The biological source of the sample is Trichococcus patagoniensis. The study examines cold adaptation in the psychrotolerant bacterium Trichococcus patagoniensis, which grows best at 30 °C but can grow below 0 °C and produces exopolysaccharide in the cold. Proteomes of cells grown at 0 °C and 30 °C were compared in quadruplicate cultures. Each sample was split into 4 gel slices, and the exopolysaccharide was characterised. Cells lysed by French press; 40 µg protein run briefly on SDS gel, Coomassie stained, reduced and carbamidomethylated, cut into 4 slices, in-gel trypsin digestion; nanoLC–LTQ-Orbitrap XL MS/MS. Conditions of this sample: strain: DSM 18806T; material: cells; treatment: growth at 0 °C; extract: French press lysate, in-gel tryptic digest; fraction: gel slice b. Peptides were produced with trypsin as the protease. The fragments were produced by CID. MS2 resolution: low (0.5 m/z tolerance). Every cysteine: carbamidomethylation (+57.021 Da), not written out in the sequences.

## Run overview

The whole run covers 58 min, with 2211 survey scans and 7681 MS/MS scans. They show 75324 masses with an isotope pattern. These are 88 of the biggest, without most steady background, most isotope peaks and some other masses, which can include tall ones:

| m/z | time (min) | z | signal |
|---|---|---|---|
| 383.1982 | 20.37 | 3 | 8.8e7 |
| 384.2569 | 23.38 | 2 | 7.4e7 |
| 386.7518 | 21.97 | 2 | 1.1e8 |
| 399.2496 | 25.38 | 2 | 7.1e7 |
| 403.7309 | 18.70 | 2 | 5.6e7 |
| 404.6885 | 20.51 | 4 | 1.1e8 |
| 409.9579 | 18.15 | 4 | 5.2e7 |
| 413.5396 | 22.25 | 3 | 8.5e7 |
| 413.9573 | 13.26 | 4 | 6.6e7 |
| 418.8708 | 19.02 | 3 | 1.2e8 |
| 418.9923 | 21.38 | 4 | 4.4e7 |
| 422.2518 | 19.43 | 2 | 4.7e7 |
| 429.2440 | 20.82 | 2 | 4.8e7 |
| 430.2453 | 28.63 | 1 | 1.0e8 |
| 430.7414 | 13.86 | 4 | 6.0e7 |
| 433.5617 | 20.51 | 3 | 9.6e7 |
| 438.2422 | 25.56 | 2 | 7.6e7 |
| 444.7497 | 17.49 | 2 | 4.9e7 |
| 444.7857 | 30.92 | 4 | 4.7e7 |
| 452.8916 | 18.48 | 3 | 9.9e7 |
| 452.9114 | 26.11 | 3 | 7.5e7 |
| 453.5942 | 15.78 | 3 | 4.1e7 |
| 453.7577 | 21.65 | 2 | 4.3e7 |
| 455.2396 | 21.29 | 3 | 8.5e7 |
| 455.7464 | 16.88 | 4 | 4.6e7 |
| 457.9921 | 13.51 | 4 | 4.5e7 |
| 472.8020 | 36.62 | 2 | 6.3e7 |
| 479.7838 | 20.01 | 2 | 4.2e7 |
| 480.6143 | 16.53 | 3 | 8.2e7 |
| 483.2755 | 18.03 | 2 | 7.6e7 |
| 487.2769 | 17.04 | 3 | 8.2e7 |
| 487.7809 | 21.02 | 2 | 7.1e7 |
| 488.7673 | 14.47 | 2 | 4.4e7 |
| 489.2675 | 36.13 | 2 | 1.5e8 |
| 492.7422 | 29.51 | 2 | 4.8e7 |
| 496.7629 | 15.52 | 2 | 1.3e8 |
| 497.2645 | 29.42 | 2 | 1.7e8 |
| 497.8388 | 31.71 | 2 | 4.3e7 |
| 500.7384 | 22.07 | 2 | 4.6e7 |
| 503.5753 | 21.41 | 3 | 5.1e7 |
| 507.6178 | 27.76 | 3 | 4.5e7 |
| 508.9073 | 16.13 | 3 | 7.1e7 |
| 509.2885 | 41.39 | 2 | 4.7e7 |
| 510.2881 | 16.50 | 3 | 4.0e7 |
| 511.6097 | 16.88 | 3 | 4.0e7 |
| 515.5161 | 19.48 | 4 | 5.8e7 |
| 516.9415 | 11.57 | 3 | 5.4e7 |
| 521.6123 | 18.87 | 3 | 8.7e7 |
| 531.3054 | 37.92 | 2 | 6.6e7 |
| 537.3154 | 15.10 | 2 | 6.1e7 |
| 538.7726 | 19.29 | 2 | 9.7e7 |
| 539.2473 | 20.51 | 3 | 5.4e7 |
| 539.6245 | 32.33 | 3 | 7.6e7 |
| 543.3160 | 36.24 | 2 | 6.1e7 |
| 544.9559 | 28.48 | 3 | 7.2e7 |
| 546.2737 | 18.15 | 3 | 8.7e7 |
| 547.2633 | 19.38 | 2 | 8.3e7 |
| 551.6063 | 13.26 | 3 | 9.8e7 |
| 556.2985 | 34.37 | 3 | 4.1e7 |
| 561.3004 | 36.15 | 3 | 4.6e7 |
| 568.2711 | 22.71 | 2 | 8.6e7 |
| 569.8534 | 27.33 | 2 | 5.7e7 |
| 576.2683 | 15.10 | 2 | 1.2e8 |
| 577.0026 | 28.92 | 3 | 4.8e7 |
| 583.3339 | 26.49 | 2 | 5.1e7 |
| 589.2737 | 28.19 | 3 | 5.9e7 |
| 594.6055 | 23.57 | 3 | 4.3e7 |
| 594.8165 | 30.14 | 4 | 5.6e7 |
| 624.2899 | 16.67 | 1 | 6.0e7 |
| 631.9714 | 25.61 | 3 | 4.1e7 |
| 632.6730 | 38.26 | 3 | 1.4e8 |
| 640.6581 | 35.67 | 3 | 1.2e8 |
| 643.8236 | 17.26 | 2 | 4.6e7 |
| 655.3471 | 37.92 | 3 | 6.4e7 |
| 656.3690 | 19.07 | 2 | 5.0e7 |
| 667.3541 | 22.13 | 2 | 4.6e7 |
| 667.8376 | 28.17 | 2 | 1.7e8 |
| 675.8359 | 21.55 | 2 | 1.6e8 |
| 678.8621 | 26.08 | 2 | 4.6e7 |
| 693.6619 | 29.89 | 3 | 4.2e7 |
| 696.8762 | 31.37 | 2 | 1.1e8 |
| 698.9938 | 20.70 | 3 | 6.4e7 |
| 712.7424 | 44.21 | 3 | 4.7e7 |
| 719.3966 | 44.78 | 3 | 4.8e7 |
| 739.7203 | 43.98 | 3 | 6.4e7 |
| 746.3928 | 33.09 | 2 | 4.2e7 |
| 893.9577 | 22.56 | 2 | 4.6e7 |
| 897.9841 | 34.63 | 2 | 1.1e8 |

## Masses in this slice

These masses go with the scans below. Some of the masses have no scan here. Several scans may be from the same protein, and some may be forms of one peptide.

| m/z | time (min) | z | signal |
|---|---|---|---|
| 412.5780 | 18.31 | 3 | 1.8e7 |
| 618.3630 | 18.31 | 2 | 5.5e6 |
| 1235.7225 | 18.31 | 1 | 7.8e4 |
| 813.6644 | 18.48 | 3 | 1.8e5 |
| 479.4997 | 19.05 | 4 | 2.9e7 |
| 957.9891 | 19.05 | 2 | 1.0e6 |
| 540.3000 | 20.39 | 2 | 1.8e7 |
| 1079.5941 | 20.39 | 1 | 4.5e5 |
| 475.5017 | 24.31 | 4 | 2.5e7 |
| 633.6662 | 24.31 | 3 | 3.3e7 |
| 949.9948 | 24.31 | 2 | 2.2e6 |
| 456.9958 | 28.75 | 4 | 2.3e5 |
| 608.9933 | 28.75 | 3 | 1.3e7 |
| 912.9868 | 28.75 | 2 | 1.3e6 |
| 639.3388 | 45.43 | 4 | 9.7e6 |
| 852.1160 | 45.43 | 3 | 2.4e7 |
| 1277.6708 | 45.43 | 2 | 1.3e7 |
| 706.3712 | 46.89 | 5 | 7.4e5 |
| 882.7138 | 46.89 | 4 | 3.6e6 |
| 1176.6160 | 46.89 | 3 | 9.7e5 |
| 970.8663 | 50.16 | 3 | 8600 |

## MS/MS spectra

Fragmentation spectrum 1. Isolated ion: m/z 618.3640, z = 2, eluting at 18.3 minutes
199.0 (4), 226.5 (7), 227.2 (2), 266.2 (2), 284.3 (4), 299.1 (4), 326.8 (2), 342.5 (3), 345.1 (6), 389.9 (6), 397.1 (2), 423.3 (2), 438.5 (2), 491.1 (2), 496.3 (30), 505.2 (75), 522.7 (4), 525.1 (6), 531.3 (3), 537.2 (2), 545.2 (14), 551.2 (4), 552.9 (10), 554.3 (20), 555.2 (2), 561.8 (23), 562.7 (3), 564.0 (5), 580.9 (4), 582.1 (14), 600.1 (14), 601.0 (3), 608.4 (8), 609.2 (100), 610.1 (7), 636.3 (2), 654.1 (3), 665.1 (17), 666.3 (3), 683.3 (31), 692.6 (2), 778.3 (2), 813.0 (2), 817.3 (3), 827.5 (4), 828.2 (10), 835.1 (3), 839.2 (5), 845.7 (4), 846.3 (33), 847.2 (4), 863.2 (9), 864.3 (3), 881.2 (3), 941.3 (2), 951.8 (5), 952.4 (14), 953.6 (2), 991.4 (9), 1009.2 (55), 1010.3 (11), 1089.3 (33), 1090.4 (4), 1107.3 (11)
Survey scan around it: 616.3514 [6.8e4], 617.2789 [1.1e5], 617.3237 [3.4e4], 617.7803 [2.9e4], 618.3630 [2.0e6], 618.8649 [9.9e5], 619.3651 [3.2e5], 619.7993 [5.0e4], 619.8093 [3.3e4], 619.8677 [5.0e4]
Top candidate: ILYYTGKIHK (prob. 0.99)
Source protein: Elongation factor G (fusA, A0A2T5IP98)
Peak identities:
199.0 4 a2+
226.5 7 none
227.2 2 none
266.2 2 none
284.3 4 none
299.1 4 none
326.8 2 none
342.5 3 none
345.1 6 none
389.9 6 b3+
397.1 2 y3+
423.3 2 none
438.5 2 none
491.1 2 none
496.3 30 none
505.2 75 y8++
522.7 4 none
525.1 6 none
531.3 3 none
537.2 2 none
545.2 14 b9++
551.2 4 none
552.9 10 b4+
554.3 20 none
555.2 2 none
561.8 23 y9++
562.7 3 none
564.0 5 none
580.9 4 none
582.1 14 y5+
600.1 14 none
601.0 3 none
608.4 8 none
609.2 100 precursor-H2O++
610.1 7 none
636.3 2 none
654.1 3 b5+
665.1 17 y6-H2O+
666.3 3 none
683.3 31 y6+
692.6 2 none
778.3 2 none
813.0 2 none
817.3 3 none
827.5 4 none
828.2 10 y7-H2O+
835.1 3 none
839.2 5 b7+
845.7 4 none
846.3 33 y7+
847.2 4 y7+ M+1
863.2 9 none
864.3 3 none
881.2 3 none
941.3 2 none
951.8 5 none
952.4 14 b8+
953.6 2 b8+ M+1
991.4 9 y8-H2O+
1009.2 55 y8+
1010.3 11 y8+ M+1
1089.3 33 b9+
1090.4 4 b9+ M+1
1107.3 11 none

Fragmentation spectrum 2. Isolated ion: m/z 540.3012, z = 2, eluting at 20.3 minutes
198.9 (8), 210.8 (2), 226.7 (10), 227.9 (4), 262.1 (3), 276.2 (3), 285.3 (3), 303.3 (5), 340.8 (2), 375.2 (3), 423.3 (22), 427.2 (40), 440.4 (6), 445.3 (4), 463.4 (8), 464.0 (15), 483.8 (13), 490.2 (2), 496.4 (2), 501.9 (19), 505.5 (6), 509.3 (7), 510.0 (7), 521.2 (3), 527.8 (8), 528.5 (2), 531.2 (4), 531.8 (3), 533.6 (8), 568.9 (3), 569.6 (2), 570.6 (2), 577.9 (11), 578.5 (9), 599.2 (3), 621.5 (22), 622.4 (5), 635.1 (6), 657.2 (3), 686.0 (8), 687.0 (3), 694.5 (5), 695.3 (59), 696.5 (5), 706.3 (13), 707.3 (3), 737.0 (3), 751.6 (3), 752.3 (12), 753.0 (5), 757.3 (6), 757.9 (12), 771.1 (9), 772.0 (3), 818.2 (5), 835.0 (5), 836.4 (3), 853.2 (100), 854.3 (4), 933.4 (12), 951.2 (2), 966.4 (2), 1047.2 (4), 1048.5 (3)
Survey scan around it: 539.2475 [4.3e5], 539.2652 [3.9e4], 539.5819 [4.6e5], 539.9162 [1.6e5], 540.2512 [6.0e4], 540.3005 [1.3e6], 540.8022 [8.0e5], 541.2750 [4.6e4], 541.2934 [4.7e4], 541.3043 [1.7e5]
Top candidate: IIFANKMDK (prob. 0.99)
Source protein: Elongation factor G (fusA, A0A2T5IP98)
Peak identities:
198.9 8 none
210.8 2 none
226.7 10 none
227.9 4 none
262.1 3 y2+
276.2 3 none
285.3 3 none
303.3 5 none
340.8 2 none
375.2 3 none
423.3 22 none
427.2 40 y7++ or b4-H2O+
440.4 6 none
445.3 4 b4+
463.4 8 none
464.0 15 none
483.8 13 y8++
490.2 2 none
496.4 2 none
501.9 19 none
505.5 6 none
509.3 7 none
510.0 7 none
521.2 3 y4+
527.8 8 none
528.5 2 none
531.2 4 none
531.8 3 none
533.6 8 none
568.9 3 none
569.6 2 none
570.6 2 none
577.9 11 none
578.5 9 none
599.2 3 none
621.5 22 none
622.4 5 none
635.1 6 y5+
657.2 3 none
686.0 8 none
687.0 3 none
694.5 5 none
695.3 59 none
696.5 5 none
706.3 13 y6+
707.3 3 y6+ M+1
737.0 3 none
751.6 3 none
752.3 12 none
753.0 5 none
757.3 6 none
757.9 12 none
771.1 9 none
772.0 3 none
818.2 5 b7+
835.0 5 none
836.4 3 none
853.2 100 y7+
854.3 4 y7+ M+1
933.4 12 b8+
951.2 2 none
966.4 2 y8+
1047.2 4 none
1048.5 3 none

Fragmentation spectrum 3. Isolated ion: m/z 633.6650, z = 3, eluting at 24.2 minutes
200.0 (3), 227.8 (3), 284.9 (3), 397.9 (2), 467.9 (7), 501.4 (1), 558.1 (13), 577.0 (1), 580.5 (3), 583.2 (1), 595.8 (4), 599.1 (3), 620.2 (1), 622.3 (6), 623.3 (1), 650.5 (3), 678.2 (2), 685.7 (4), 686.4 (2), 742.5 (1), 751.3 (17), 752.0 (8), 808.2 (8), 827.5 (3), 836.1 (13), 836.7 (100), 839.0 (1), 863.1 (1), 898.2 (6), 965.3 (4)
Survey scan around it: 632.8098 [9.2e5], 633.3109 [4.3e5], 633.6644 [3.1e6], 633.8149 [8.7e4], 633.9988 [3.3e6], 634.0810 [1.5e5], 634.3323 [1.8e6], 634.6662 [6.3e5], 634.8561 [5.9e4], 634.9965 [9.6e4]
Top candidate: NIGIMAHIDAGKTTATER (prob. 0.99)
Source protein: Elongation factor G (fusA, A0A2T5IP98)
Peak identities:
200.0 3 a2+
227.8 3 b2+
284.9 3 b3+
397.9 2 none
467.9 7 y9++
501.4 1 none
558.1 13 y16+++
577.0 1 none
580.5 3 none
583.2 1 none
595.8 4 none
599.1 3 none
620.2 1 none
622.3 6 none
623.3 1 none
650.5 3 y12++
678.2 2 y6+
685.7 4 y13++
686.4 2 none
742.5 1 none
751.3 17 y14++
752.0 8 none
808.2 8 y15++
827.5 3 none
836.1 13 none
836.7 100 y16++
839.0 1 none
863.1 1 none
898.2 6 none
965.3 4 b9+

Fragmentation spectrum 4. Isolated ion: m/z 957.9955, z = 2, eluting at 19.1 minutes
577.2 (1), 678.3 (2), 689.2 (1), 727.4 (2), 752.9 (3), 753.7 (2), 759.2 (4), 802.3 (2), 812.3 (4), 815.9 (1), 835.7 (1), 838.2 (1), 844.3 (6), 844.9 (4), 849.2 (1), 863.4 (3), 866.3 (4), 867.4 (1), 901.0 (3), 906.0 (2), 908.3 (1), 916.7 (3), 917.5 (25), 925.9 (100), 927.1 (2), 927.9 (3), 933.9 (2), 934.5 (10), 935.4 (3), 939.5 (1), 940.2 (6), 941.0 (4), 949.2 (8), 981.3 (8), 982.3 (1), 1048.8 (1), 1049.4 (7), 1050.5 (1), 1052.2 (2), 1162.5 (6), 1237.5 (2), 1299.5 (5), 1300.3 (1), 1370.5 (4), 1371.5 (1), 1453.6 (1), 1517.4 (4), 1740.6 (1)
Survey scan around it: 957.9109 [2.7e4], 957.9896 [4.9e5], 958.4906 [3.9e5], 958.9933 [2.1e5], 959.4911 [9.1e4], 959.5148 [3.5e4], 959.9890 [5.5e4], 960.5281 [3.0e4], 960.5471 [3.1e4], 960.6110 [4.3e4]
Relative to scan 3, this peptide measures about 16.00 Da heavier. Recurring here: that scan's y6+. Shifted by that mass, divided by the ion's charge: scan 3's b9+ to 981.3, y14++ to 759.2, y16++ to 844.3.
Top candidate: NIGIM[+15.9949]AHIDAGKTTATER (prob. 0.99)
Source protein: Elongation factor G (fusA, A0A2T5IP98)
Peak identities:
577.2 1 y5+
678.3 2 y6+
689.2 1 none
727.4 2 none
752.9 3 none
753.7 2 none
759.2 4 y14++
802.3 2 none
812.3 4 none
815.9 1 none
835.7 1 none
838.2 1 none
844.3 6 y16++
844.9 4 none
849.2 1 none
863.4 3 y8+
866.3 4 b8+
867.4 1 b8+ M+1
901.0 3 y17++
906.0 2 none
908.3 1 none
916.7 3 none
917.5 25 y9-NH3+
925.9 100 none
927.1 2 none
927.9 3 none
933.9 2 none
934.5 10 y9+
935.4 3 y9+ M+1
939.5 1 none
940.2 6 none
941.0 4 none
949.2 8 none
981.3 8 b9+
982.3 1 b9+ M+1
1048.8 1 none
1049.4 7 y10+
1050.5 1 y10+ M+1
1052.2 2 b10+
1162.5 6 y11+
1237.5 2 b12+
1299.5 5 y12+
1300.3 1 none
1370.5 4 y13+
1371.5 1 y13+ M+1
1453.6 1 none
1517.4 4 y14+
1740.6 1 none

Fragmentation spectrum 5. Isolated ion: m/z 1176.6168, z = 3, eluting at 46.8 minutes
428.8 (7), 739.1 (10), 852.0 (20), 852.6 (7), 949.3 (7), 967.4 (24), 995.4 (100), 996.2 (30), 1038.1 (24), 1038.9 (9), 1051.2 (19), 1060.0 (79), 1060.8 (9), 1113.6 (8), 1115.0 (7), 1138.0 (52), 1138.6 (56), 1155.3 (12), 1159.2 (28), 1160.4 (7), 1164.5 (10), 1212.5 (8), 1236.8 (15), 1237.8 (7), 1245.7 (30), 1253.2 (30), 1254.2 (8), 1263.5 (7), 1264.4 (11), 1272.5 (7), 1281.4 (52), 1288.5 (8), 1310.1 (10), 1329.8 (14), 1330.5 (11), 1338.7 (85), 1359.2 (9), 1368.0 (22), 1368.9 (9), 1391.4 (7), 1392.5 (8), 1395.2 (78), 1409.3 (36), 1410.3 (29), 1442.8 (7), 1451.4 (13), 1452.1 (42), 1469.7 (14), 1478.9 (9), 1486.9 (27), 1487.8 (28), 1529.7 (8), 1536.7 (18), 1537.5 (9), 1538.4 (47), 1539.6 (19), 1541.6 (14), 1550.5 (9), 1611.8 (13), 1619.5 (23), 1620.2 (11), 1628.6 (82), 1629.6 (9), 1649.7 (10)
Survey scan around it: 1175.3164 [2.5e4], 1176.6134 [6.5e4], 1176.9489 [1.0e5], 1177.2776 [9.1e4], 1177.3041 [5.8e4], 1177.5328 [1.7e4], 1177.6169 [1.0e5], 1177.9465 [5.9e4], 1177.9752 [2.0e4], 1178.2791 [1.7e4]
Top candidate: VLDGAVALLDAQSGVEPQTETVWRQATTYGVPR (prob. 0.90)
Source protein: Elongation factor G (fusA, A0A2T5IP98)
Peak identities:
428.8 7 none
739.1 10 b8+
852.0 20 none
852.6 7 none
949.3 7 b10-H2O+
967.4 24 none
995.4 100 y17++
996.2 30 none
1038.1 24 b11+
1038.9 9 none
1051.2 19 none
1060.0 79 y18++
1060.8 9 none
1113.6 8 none
1115.0 7 none
1138.0 52 y20++
1138.6 56 none
1155.3 12 none
1159.2 28 none
1160.4 7 none
1164.5 10 none
1212.5 8 none
1236.8 15 none
1237.8 7 none
1245.7 30 y22++
1253.2 30 b13+
1254.2 8 b13+ M+1
1263.5 7 none
1264.4 11 none
1272.5 7 none
1281.4 52 y23++
1288.5 8 none
1310.1 10 none
1329.8 14 none
1330.5 11 none
1338.7 85 y24++
1359.2 9 none
1368.0 22 b26++
1368.9 9 none
1391.4 7 b15-H2O+
1392.5 8 b15-NH3+
1395.2 78 y25++
1409.3 36 b15+
1410.3 29 b15+ M+1
1442.8 7 none
1451.4 13 none
1452.1 42 y26++
1469.7 14 none
1478.9 9 none
1486.9 27 y27++
1487.8 28 none
1529.7 8 none
1536.7 18 y28++
1537.5 9 none
1538.4 47 b16+
1539.6 19 none
1541.6 14 b29-H2O++
1550.5 9 b29++
1611.8 13 none
1619.5 23 b31-H2O++
1620.2 11 none
1628.6 82 b31++
1629.6 9 none
1649.7 10 none

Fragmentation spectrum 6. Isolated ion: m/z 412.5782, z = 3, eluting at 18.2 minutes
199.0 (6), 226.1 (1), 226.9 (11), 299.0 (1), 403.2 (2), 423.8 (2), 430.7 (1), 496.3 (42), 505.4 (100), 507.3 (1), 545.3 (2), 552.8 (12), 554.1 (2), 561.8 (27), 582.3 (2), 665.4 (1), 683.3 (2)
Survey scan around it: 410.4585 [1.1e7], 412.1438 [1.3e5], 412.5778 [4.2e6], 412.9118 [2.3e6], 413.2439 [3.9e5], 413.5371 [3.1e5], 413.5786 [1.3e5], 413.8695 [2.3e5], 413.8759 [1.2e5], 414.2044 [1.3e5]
The same neutral mass as scan 1, in a different charge state and at about the same time. Shared peaks include that scan's y5+, y6+, y8++ and y9++.
Top candidate: ILYYTGKIHK (prob. 0.99)
Source protein: Elongation factor G (fusA, A0A2T5IP98)
Peak identities:
199.0 6 none
226.1 1 none
226.9 11 b2+
299.0 1 none
403.2 2 none
423.8 2 none
430.7 1 none
496.3 42 y8-H2O++
505.4 100 y8++
507.3 1 none
545.3 2 none
552.8 12 y9-H2O++
554.1 2 none
561.8 27 y9++
582.3 2 y5+
665.4 1 none
683.3 2 y6+

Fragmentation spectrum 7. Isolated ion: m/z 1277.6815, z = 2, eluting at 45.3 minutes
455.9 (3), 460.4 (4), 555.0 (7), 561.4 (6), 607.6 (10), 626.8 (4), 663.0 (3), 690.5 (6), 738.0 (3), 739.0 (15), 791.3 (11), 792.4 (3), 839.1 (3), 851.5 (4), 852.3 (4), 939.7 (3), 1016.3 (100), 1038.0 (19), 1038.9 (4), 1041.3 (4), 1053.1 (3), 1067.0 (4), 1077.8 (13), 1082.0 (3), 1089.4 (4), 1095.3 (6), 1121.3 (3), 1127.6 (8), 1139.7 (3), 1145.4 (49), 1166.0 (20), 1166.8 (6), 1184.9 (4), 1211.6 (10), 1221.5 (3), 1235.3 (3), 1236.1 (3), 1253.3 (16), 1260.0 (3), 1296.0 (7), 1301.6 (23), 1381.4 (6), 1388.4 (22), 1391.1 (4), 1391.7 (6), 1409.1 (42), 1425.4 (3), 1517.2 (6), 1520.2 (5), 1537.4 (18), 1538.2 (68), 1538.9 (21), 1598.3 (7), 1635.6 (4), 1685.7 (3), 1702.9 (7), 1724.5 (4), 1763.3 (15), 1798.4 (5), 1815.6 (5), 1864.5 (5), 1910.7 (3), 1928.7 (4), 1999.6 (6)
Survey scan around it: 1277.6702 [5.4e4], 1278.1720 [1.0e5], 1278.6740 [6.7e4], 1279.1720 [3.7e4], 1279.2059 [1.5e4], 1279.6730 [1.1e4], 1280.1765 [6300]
Top candidate: VLDGAVALLDAQSGVEPQTETVWR (prob. 0.90)
Source protein: Elongation factor G (fusA, A0A2T5IP98)
Peak identities:
455.9 3 b5+
460.4 4 none
555.0 7 b6+
561.4 6 none
607.6 10 none
626.8 4 none
663.0 3 none
690.5 6 none
738.0 3 none
739.0 15 b8+
791.3 11 y6+
792.4 3 y6+ M+1
839.1 3 none
851.5 4 none
852.3 4 b9+
939.7 3 none
1016.3 100 y8+
1038.0 19 none
1038.9 4 none
1041.3 4 none
1053.1 3 none
1067.0 4 none
1077.8 13 none
1082.0 3 none
1089.4 4 none
1095.3 6 none
1121.3 3 none
1127.6 8 none
1139.7 3 none
1145.4 49 y9+
1166.0 20 none
1166.8 6 none
1184.9 4 none
1211.6 10 none
1221.5 3 none
1235.3 3 none
1236.1 3 none
1253.3 16 b13+
1260.0 3 none
1296.0 7 none
1301.6 23 y11+
1381.4 6 none
1388.4 22 y12+
1391.1 4 none
1391.7 6 b15-H2O+
1409.1 42 none
1425.4 3 none
1517.2 6 none
1520.2 5 none
1537.4 18 none
1538.2 68 none
1538.9 21 b16+
1598.3 7 none
1635.6 4 b17+
1685.7 3 y15-NH3+
1702.9 7 none
1724.5 4 none
1763.3 15 none
1798.4 5 none
1815.6 5 y16+
1864.5 5 none
1910.7 3 y17-H2O+
1928.7 4 y17+
1999.6 6 none

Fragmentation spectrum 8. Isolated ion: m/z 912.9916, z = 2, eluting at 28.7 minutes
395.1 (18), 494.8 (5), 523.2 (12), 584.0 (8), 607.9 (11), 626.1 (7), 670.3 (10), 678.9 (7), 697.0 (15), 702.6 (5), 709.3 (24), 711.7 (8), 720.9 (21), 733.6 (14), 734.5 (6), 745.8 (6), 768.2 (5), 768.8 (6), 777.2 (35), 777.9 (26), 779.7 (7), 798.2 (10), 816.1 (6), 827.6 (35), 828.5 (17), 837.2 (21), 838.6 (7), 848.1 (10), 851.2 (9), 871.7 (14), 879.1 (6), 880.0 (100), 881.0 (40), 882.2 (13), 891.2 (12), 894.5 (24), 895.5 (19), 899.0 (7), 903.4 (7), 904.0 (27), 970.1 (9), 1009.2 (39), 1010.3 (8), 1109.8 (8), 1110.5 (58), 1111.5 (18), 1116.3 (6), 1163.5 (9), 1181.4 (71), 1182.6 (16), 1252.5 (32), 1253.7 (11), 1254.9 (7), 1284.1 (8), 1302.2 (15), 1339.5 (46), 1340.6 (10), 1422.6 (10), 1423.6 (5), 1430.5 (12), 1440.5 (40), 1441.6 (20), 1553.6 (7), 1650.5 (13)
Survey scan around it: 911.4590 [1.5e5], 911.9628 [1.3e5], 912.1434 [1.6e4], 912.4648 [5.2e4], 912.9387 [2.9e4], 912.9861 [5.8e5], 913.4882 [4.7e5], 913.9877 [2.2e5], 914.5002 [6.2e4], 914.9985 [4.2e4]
Top candidate: GITITSAATTAQWKGYR (prob. 0.99)
Source protein: Elongation factor G (fusA, A0A2T5IP98)
Peak identities:
395.1 18 y3+
494.8 5 none
523.2 12 y4+
584.0 8 none
607.9 11 none
626.1 7 b7-H2O+
670.3 10 y12++
678.9 7 none
697.0 15 none
702.6 5 none
709.3 24 y5+
711.7 8 y13-H2O++
720.9 21 y13++
733.6 14 none
734.5 6 none
745.8 6 none
768.2 5 y14-H2O++
768.8 6 none
777.2 35 y14++
777.9 26 none
779.7 7 none
798.2 10 b9-H2O+
816.1 6 b9+
827.6 35 y15++
828.5 17 none
837.2 21 y6+
838.6 7 none
848.1 10 none
851.2 9 none
871.7 14 none
879.1 6 none
880.0 100 none
881.0 40 none
882.2 13 none
891.2 12 y7-NH3+
894.5 24 none
895.5 19 none
899.0 7 none
903.4 7 none
904.0 27 precursor-H2O++
970.1 9 none
1009.2 39 y8+
1010.3 8 y8+ M+1
1109.8 8 none
1110.5 58 y9+
1111.5 18 y9+ M+1
1116.3 6 b12+
1163.5 9 y10-H2O+
1181.4 71 y10+
1182.6 16 y10+ M+1
1252.5 32 y11+
1253.7 11 y11+ M+1
1254.9 7 none
1284.1 8 none
1302.2 15 none
1339.5 46 y12+
1340.6 10 y12+ M+1
1422.6 10 y13-H2O+
1423.6 5 none
1430.5 12 b14+
1440.5 40 y13+
1441.6 20 y13+ M+1
1553.6 7 y14+
1650.5 13 b16+

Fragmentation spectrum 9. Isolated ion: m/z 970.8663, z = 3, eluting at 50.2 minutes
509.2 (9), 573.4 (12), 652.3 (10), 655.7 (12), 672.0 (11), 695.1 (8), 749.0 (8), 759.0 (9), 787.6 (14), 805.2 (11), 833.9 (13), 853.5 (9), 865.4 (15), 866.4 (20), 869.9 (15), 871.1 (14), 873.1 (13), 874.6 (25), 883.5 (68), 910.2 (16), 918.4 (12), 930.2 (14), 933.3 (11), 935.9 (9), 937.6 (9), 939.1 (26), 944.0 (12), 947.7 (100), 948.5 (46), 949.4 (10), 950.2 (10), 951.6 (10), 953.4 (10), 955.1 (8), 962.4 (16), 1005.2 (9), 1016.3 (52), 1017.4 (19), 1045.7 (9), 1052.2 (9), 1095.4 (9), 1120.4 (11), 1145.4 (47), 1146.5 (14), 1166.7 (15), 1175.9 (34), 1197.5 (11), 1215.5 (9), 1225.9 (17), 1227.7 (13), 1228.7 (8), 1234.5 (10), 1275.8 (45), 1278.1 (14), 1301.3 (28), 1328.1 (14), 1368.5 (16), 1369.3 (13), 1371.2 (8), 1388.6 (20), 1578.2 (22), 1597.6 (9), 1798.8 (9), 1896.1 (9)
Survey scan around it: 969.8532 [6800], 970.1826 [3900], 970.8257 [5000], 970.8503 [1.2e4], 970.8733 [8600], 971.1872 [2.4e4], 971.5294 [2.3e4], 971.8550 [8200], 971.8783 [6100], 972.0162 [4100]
Relative to scan 7, the neutral mass is about 356.23 Da heavier. Shared peaks include scan 7's y8+, y9+, y11+ and y12+. Moved by the same mass: that scan's b8+ to 1095.4 (b11+ here).
Top candidate: SLRVLDGAVALLDAQSGVEPQTETVWR (prob. 0.90)
Source protein: Elongation factor G (fusA, A0A2T5IP98)
Peak identities:
509.2 9 none
573.4 12 y9++
652.3 10 none
655.7 12 none
672.0 11 none
695.1 8 none
749.0 8 none
759.0 9 y13++
787.6 14 none
805.2 11 b16++
833.9 13 b17++
853.5 9 none
865.4 15 none
866.4 20 none
869.9 15 none
871.1 14 none
873.1 13 none
874.6 25 none
883.5 68 b18++
910.2 16 none
918.4 12 none
930.2 14 none
933.3 11 none
935.9 9 none
937.6 9 none
939.1 26 b19-H2O++
944.0 12 none
947.7 100 b19++
948.5 46 none
949.4 10 none
950.2 10 none
951.6 10 none
953.4 10 none
955.1 8 none
962.4 16 none
1005.2 9 none
1016.3 52 y8+
1017.4 19 y8+ M+1
1045.7 9 none
1052.2 9 none
1095.4 9 b11+
1120.4 11 none
1145.4 47 y9+
1146.5 14 y9+ M+1
1166.7 15 b23-H2O++
1175.9 34 b23++
1197.5 11 none
1215.5 9 none
1225.9 17 b24++
1227.7 13 none
1228.7 8 none
1234.5 10 none
1275.8 45 b25++
1278.1 14 y24++
1301.3 28 y11+
1328.1 14 none
1368.5 16 b26++
1369.3 13 none
1371.2 8 none
1388.6 20 y12+
1578.2 22 none
1597.6 9 none
1798.8 9 none
1896.1 9 none

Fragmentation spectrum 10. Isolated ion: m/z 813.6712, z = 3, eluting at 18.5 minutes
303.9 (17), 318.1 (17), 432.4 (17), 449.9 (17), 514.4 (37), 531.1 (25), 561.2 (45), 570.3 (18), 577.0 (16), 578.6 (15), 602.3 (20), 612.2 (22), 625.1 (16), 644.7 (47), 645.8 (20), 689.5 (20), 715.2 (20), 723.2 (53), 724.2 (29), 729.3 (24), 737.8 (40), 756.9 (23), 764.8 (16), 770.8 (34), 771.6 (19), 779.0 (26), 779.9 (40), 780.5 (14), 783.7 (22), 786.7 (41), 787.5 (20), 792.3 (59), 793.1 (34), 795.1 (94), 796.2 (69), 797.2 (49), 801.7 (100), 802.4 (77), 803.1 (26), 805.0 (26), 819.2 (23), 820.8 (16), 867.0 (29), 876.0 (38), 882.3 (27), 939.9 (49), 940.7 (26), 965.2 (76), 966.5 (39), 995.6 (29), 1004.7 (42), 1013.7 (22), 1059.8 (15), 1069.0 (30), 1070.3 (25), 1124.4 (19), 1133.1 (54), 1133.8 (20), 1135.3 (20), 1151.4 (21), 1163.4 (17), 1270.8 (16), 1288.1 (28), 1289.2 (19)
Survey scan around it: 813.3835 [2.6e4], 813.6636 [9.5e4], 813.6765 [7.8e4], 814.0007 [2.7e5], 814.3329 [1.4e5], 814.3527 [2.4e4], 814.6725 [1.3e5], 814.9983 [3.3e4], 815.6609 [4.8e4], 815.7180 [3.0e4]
Top candidate: IGETHEGASQM[+31.9898]DWM[+15.9949]EQEQER (prob. 0.80); or IGETHEGASQMDW[+31.9898]M[+15.9949]EQEQER (prob. 0.05)
The fragments leave the site open.
Source protein: Elongation factor G (fusA, A0A2T5IP98)
Peak identities, taking the likeliest candidate:
303.9 17 y2+
318.1 17 none
432.4 17 none
449.9 17 none
514.4 37 none
531.1 25 none
561.2 45 y4+
570.3 18 none
577.0 16 none
578.6 15 none
602.3 20 none
612.2 22 none
625.1 16 none
644.7 47 b12++
645.8 20 none
689.5 20 none
715.2 20 y10++
723.2 53 none
724.2 29 none
729.3 24 none
737.8 40 b13++
756.9 23 none
764.8 16 none
770.8 34 none
771.6 19 none
779.0 26 none
779.9 40 none
780.5 14 none
783.7 22 none
786.7 41 none
787.5 20 none
792.3 59 none
793.1 34 none
795.1 94 b8+
796.2 69 none
797.2 49 none
801.7 100 none
802.4 77 b14-H2O++
803.1 26 none
805.0 26 none
819.2 23 none
820.8 16 none
867.0 29 none
876.0 38 b15++
882.3 27 b9+
939.9 49 b16++
940.7 26 none
965.2 76 y7+
966.5 39 none
995.6 29 none
1004.7 42 b17++
1013.7 22 none
1059.8 15 none
1069.0 30 none
1070.3 25 y17++
1124.4 19 none
1133.1 54 b19++
1133.8 20 none
1135.3 20 y18++
1151.4 21 y8+
1163.4 17 y19++
1270.8 16 none
1288.1 28 none
1289.2 19 none

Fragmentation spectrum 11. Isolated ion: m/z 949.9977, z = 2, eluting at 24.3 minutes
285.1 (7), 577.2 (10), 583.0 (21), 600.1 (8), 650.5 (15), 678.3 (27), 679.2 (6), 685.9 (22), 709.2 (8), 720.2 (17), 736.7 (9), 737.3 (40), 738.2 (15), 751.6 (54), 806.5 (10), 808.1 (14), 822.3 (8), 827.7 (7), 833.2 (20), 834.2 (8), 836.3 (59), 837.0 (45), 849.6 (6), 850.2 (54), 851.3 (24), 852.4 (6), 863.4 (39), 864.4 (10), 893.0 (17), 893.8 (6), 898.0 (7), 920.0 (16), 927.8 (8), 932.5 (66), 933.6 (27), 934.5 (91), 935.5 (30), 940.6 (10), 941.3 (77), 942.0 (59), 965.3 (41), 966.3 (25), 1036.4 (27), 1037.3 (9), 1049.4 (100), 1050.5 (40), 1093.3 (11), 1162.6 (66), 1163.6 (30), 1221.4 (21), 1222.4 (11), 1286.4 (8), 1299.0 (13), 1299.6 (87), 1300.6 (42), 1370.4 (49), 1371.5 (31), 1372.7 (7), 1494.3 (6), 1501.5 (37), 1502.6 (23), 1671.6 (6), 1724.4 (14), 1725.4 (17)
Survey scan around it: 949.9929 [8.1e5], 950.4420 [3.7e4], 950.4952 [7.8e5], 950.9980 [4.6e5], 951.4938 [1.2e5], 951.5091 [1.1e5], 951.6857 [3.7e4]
The same neutral mass as scan 3, in a different charge state and at about the same time. The peaks in common include scan 3's b3+, b9+, y6+, y12++, y13++, y14++, y15++ and y16++.
Top candidate: NIGIMAHIDAGKTTATER (prob. 0.99)
Source protein: Elongation factor G (fusA, A0A2T5IP98)
Peak identities:
285.1 7 b3+
577.2 10 y5+
583.0 21 b6-NH3+
600.1 8 b6+
650.5 15 y12++
678.3 27 y6+
679.2 6 y6+ M+1
685.9 22 y13++
709.2 8 a7+
720.2 17 b7-NH3+
736.7 9 none
737.3 40 b7+
738.2 15 b7+ M+1
751.6 54 y14++
806.5 10 y7+
808.1 14 y15++
822.3 8 a8+
827.7 7 none
833.2 20 b8-NH3+
834.2 8 b8-NH3+ M+1
836.3 59 y16++
837.0 45 none
849.6 6 none
850.2 54 b8+
851.3 24 b8+ M+1
852.4 6 none
863.4 39 y8+
864.4 10 y8+ M+1
893.0 17 y17++
893.8 6 none
898.0 7 none
920.0 16 none
927.8 8 none
932.5 66 none
933.6 27 none
934.5 91 y9+
935.5 30 y9+ M+1
940.6 10 none
941.3 77 precursor-H2O++
942.0 59 precursor-NH3++
965.3 41 b9+
966.3 25 b9+ M+1
1036.4 27 b10+
1037.3 9 b10+ M+1
1049.4 100 y10+
1050.5 40 y10+ M+1
1093.3 11 b11+
1162.6 66 y11+
1163.6 30 y11+ M+1
1221.4 21 b12+
1222.4 11 b12+ M+1
1286.4 8 none
1299.0 13 none
1299.6 87 y12+
1300.6 42 y12+ M+1
1370.4 49 y13+
1371.5 31 y13+ M+1
1372.7 7 none
1494.3 6 none
1501.5 37 y14+
1502.6 23 y14+ M+1
1671.6 6 y16+
1724.4 14 none
1725.4 17 none

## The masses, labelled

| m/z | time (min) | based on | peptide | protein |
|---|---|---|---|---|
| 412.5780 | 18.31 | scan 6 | ILYYTGKIHK | fusA |
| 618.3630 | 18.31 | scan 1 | ILYYTGKIHK | fusA |
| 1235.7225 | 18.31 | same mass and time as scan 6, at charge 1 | ILYYTGKIHK | fusA |
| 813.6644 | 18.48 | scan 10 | IGETHEGASQM[+31.9898]DWM[+15.9949]EQEQER (site uncertain) | fusA |
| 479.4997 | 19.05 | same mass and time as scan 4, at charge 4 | NIGIM[+15.9949]AHIDAGKTTATER | fusA |
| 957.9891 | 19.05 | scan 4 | NIGIM[+15.9949]AHIDAGKTTATER | fusA |
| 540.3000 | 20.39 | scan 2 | IIFANKMDK | fusA |
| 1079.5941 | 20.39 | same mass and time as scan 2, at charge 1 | IIFANKMDK | fusA |
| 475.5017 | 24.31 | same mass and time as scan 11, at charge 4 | NIGIMAHIDAGKTTATER | fusA |
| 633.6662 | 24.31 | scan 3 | NIGIMAHIDAGKTTATER | fusA |
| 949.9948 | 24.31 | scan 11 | NIGIMAHIDAGKTTATER | fusA |
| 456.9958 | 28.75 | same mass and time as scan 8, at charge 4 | GITITSAATTAQWKGYR | fusA |
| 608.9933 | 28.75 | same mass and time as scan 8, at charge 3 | GITITSAATTAQWKGYR | fusA |
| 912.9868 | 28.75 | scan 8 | GITITSAATTAQWKGYR | fusA |
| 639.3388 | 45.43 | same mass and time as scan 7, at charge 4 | VLDGAVALLDAQSGVEPQTETVWR | fusA |
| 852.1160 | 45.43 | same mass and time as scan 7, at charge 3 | VLDGAVALLDAQSGVEPQTETVWR | fusA |
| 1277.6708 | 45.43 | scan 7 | VLDGAVALLDAQSGVEPQTETVWR | fusA |
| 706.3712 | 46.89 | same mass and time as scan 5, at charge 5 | VLDGAVALLDAQSGVEPQTETVWRQATTYGVPR | fusA |
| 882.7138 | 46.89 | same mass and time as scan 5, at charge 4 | VLDGAVALLDAQSGVEPQTETVWRQATTYGVPR | fusA |
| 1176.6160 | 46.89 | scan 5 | VLDGAVALLDAQSGVEPQTETVWRQATTYGVPR | fusA |
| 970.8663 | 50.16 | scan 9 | SLRVLDGAVALLDAQSGVEPQTETVWR | fusA |

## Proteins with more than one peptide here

- Scans 1, 2, 3, 4, 5, 6, 7, 8, 9, 10 and 11: 8 peptides of Elongation factor G (fusA, A0A2T5IP98). These scans cover residues 13-77 and 96-140 of its 696 residues.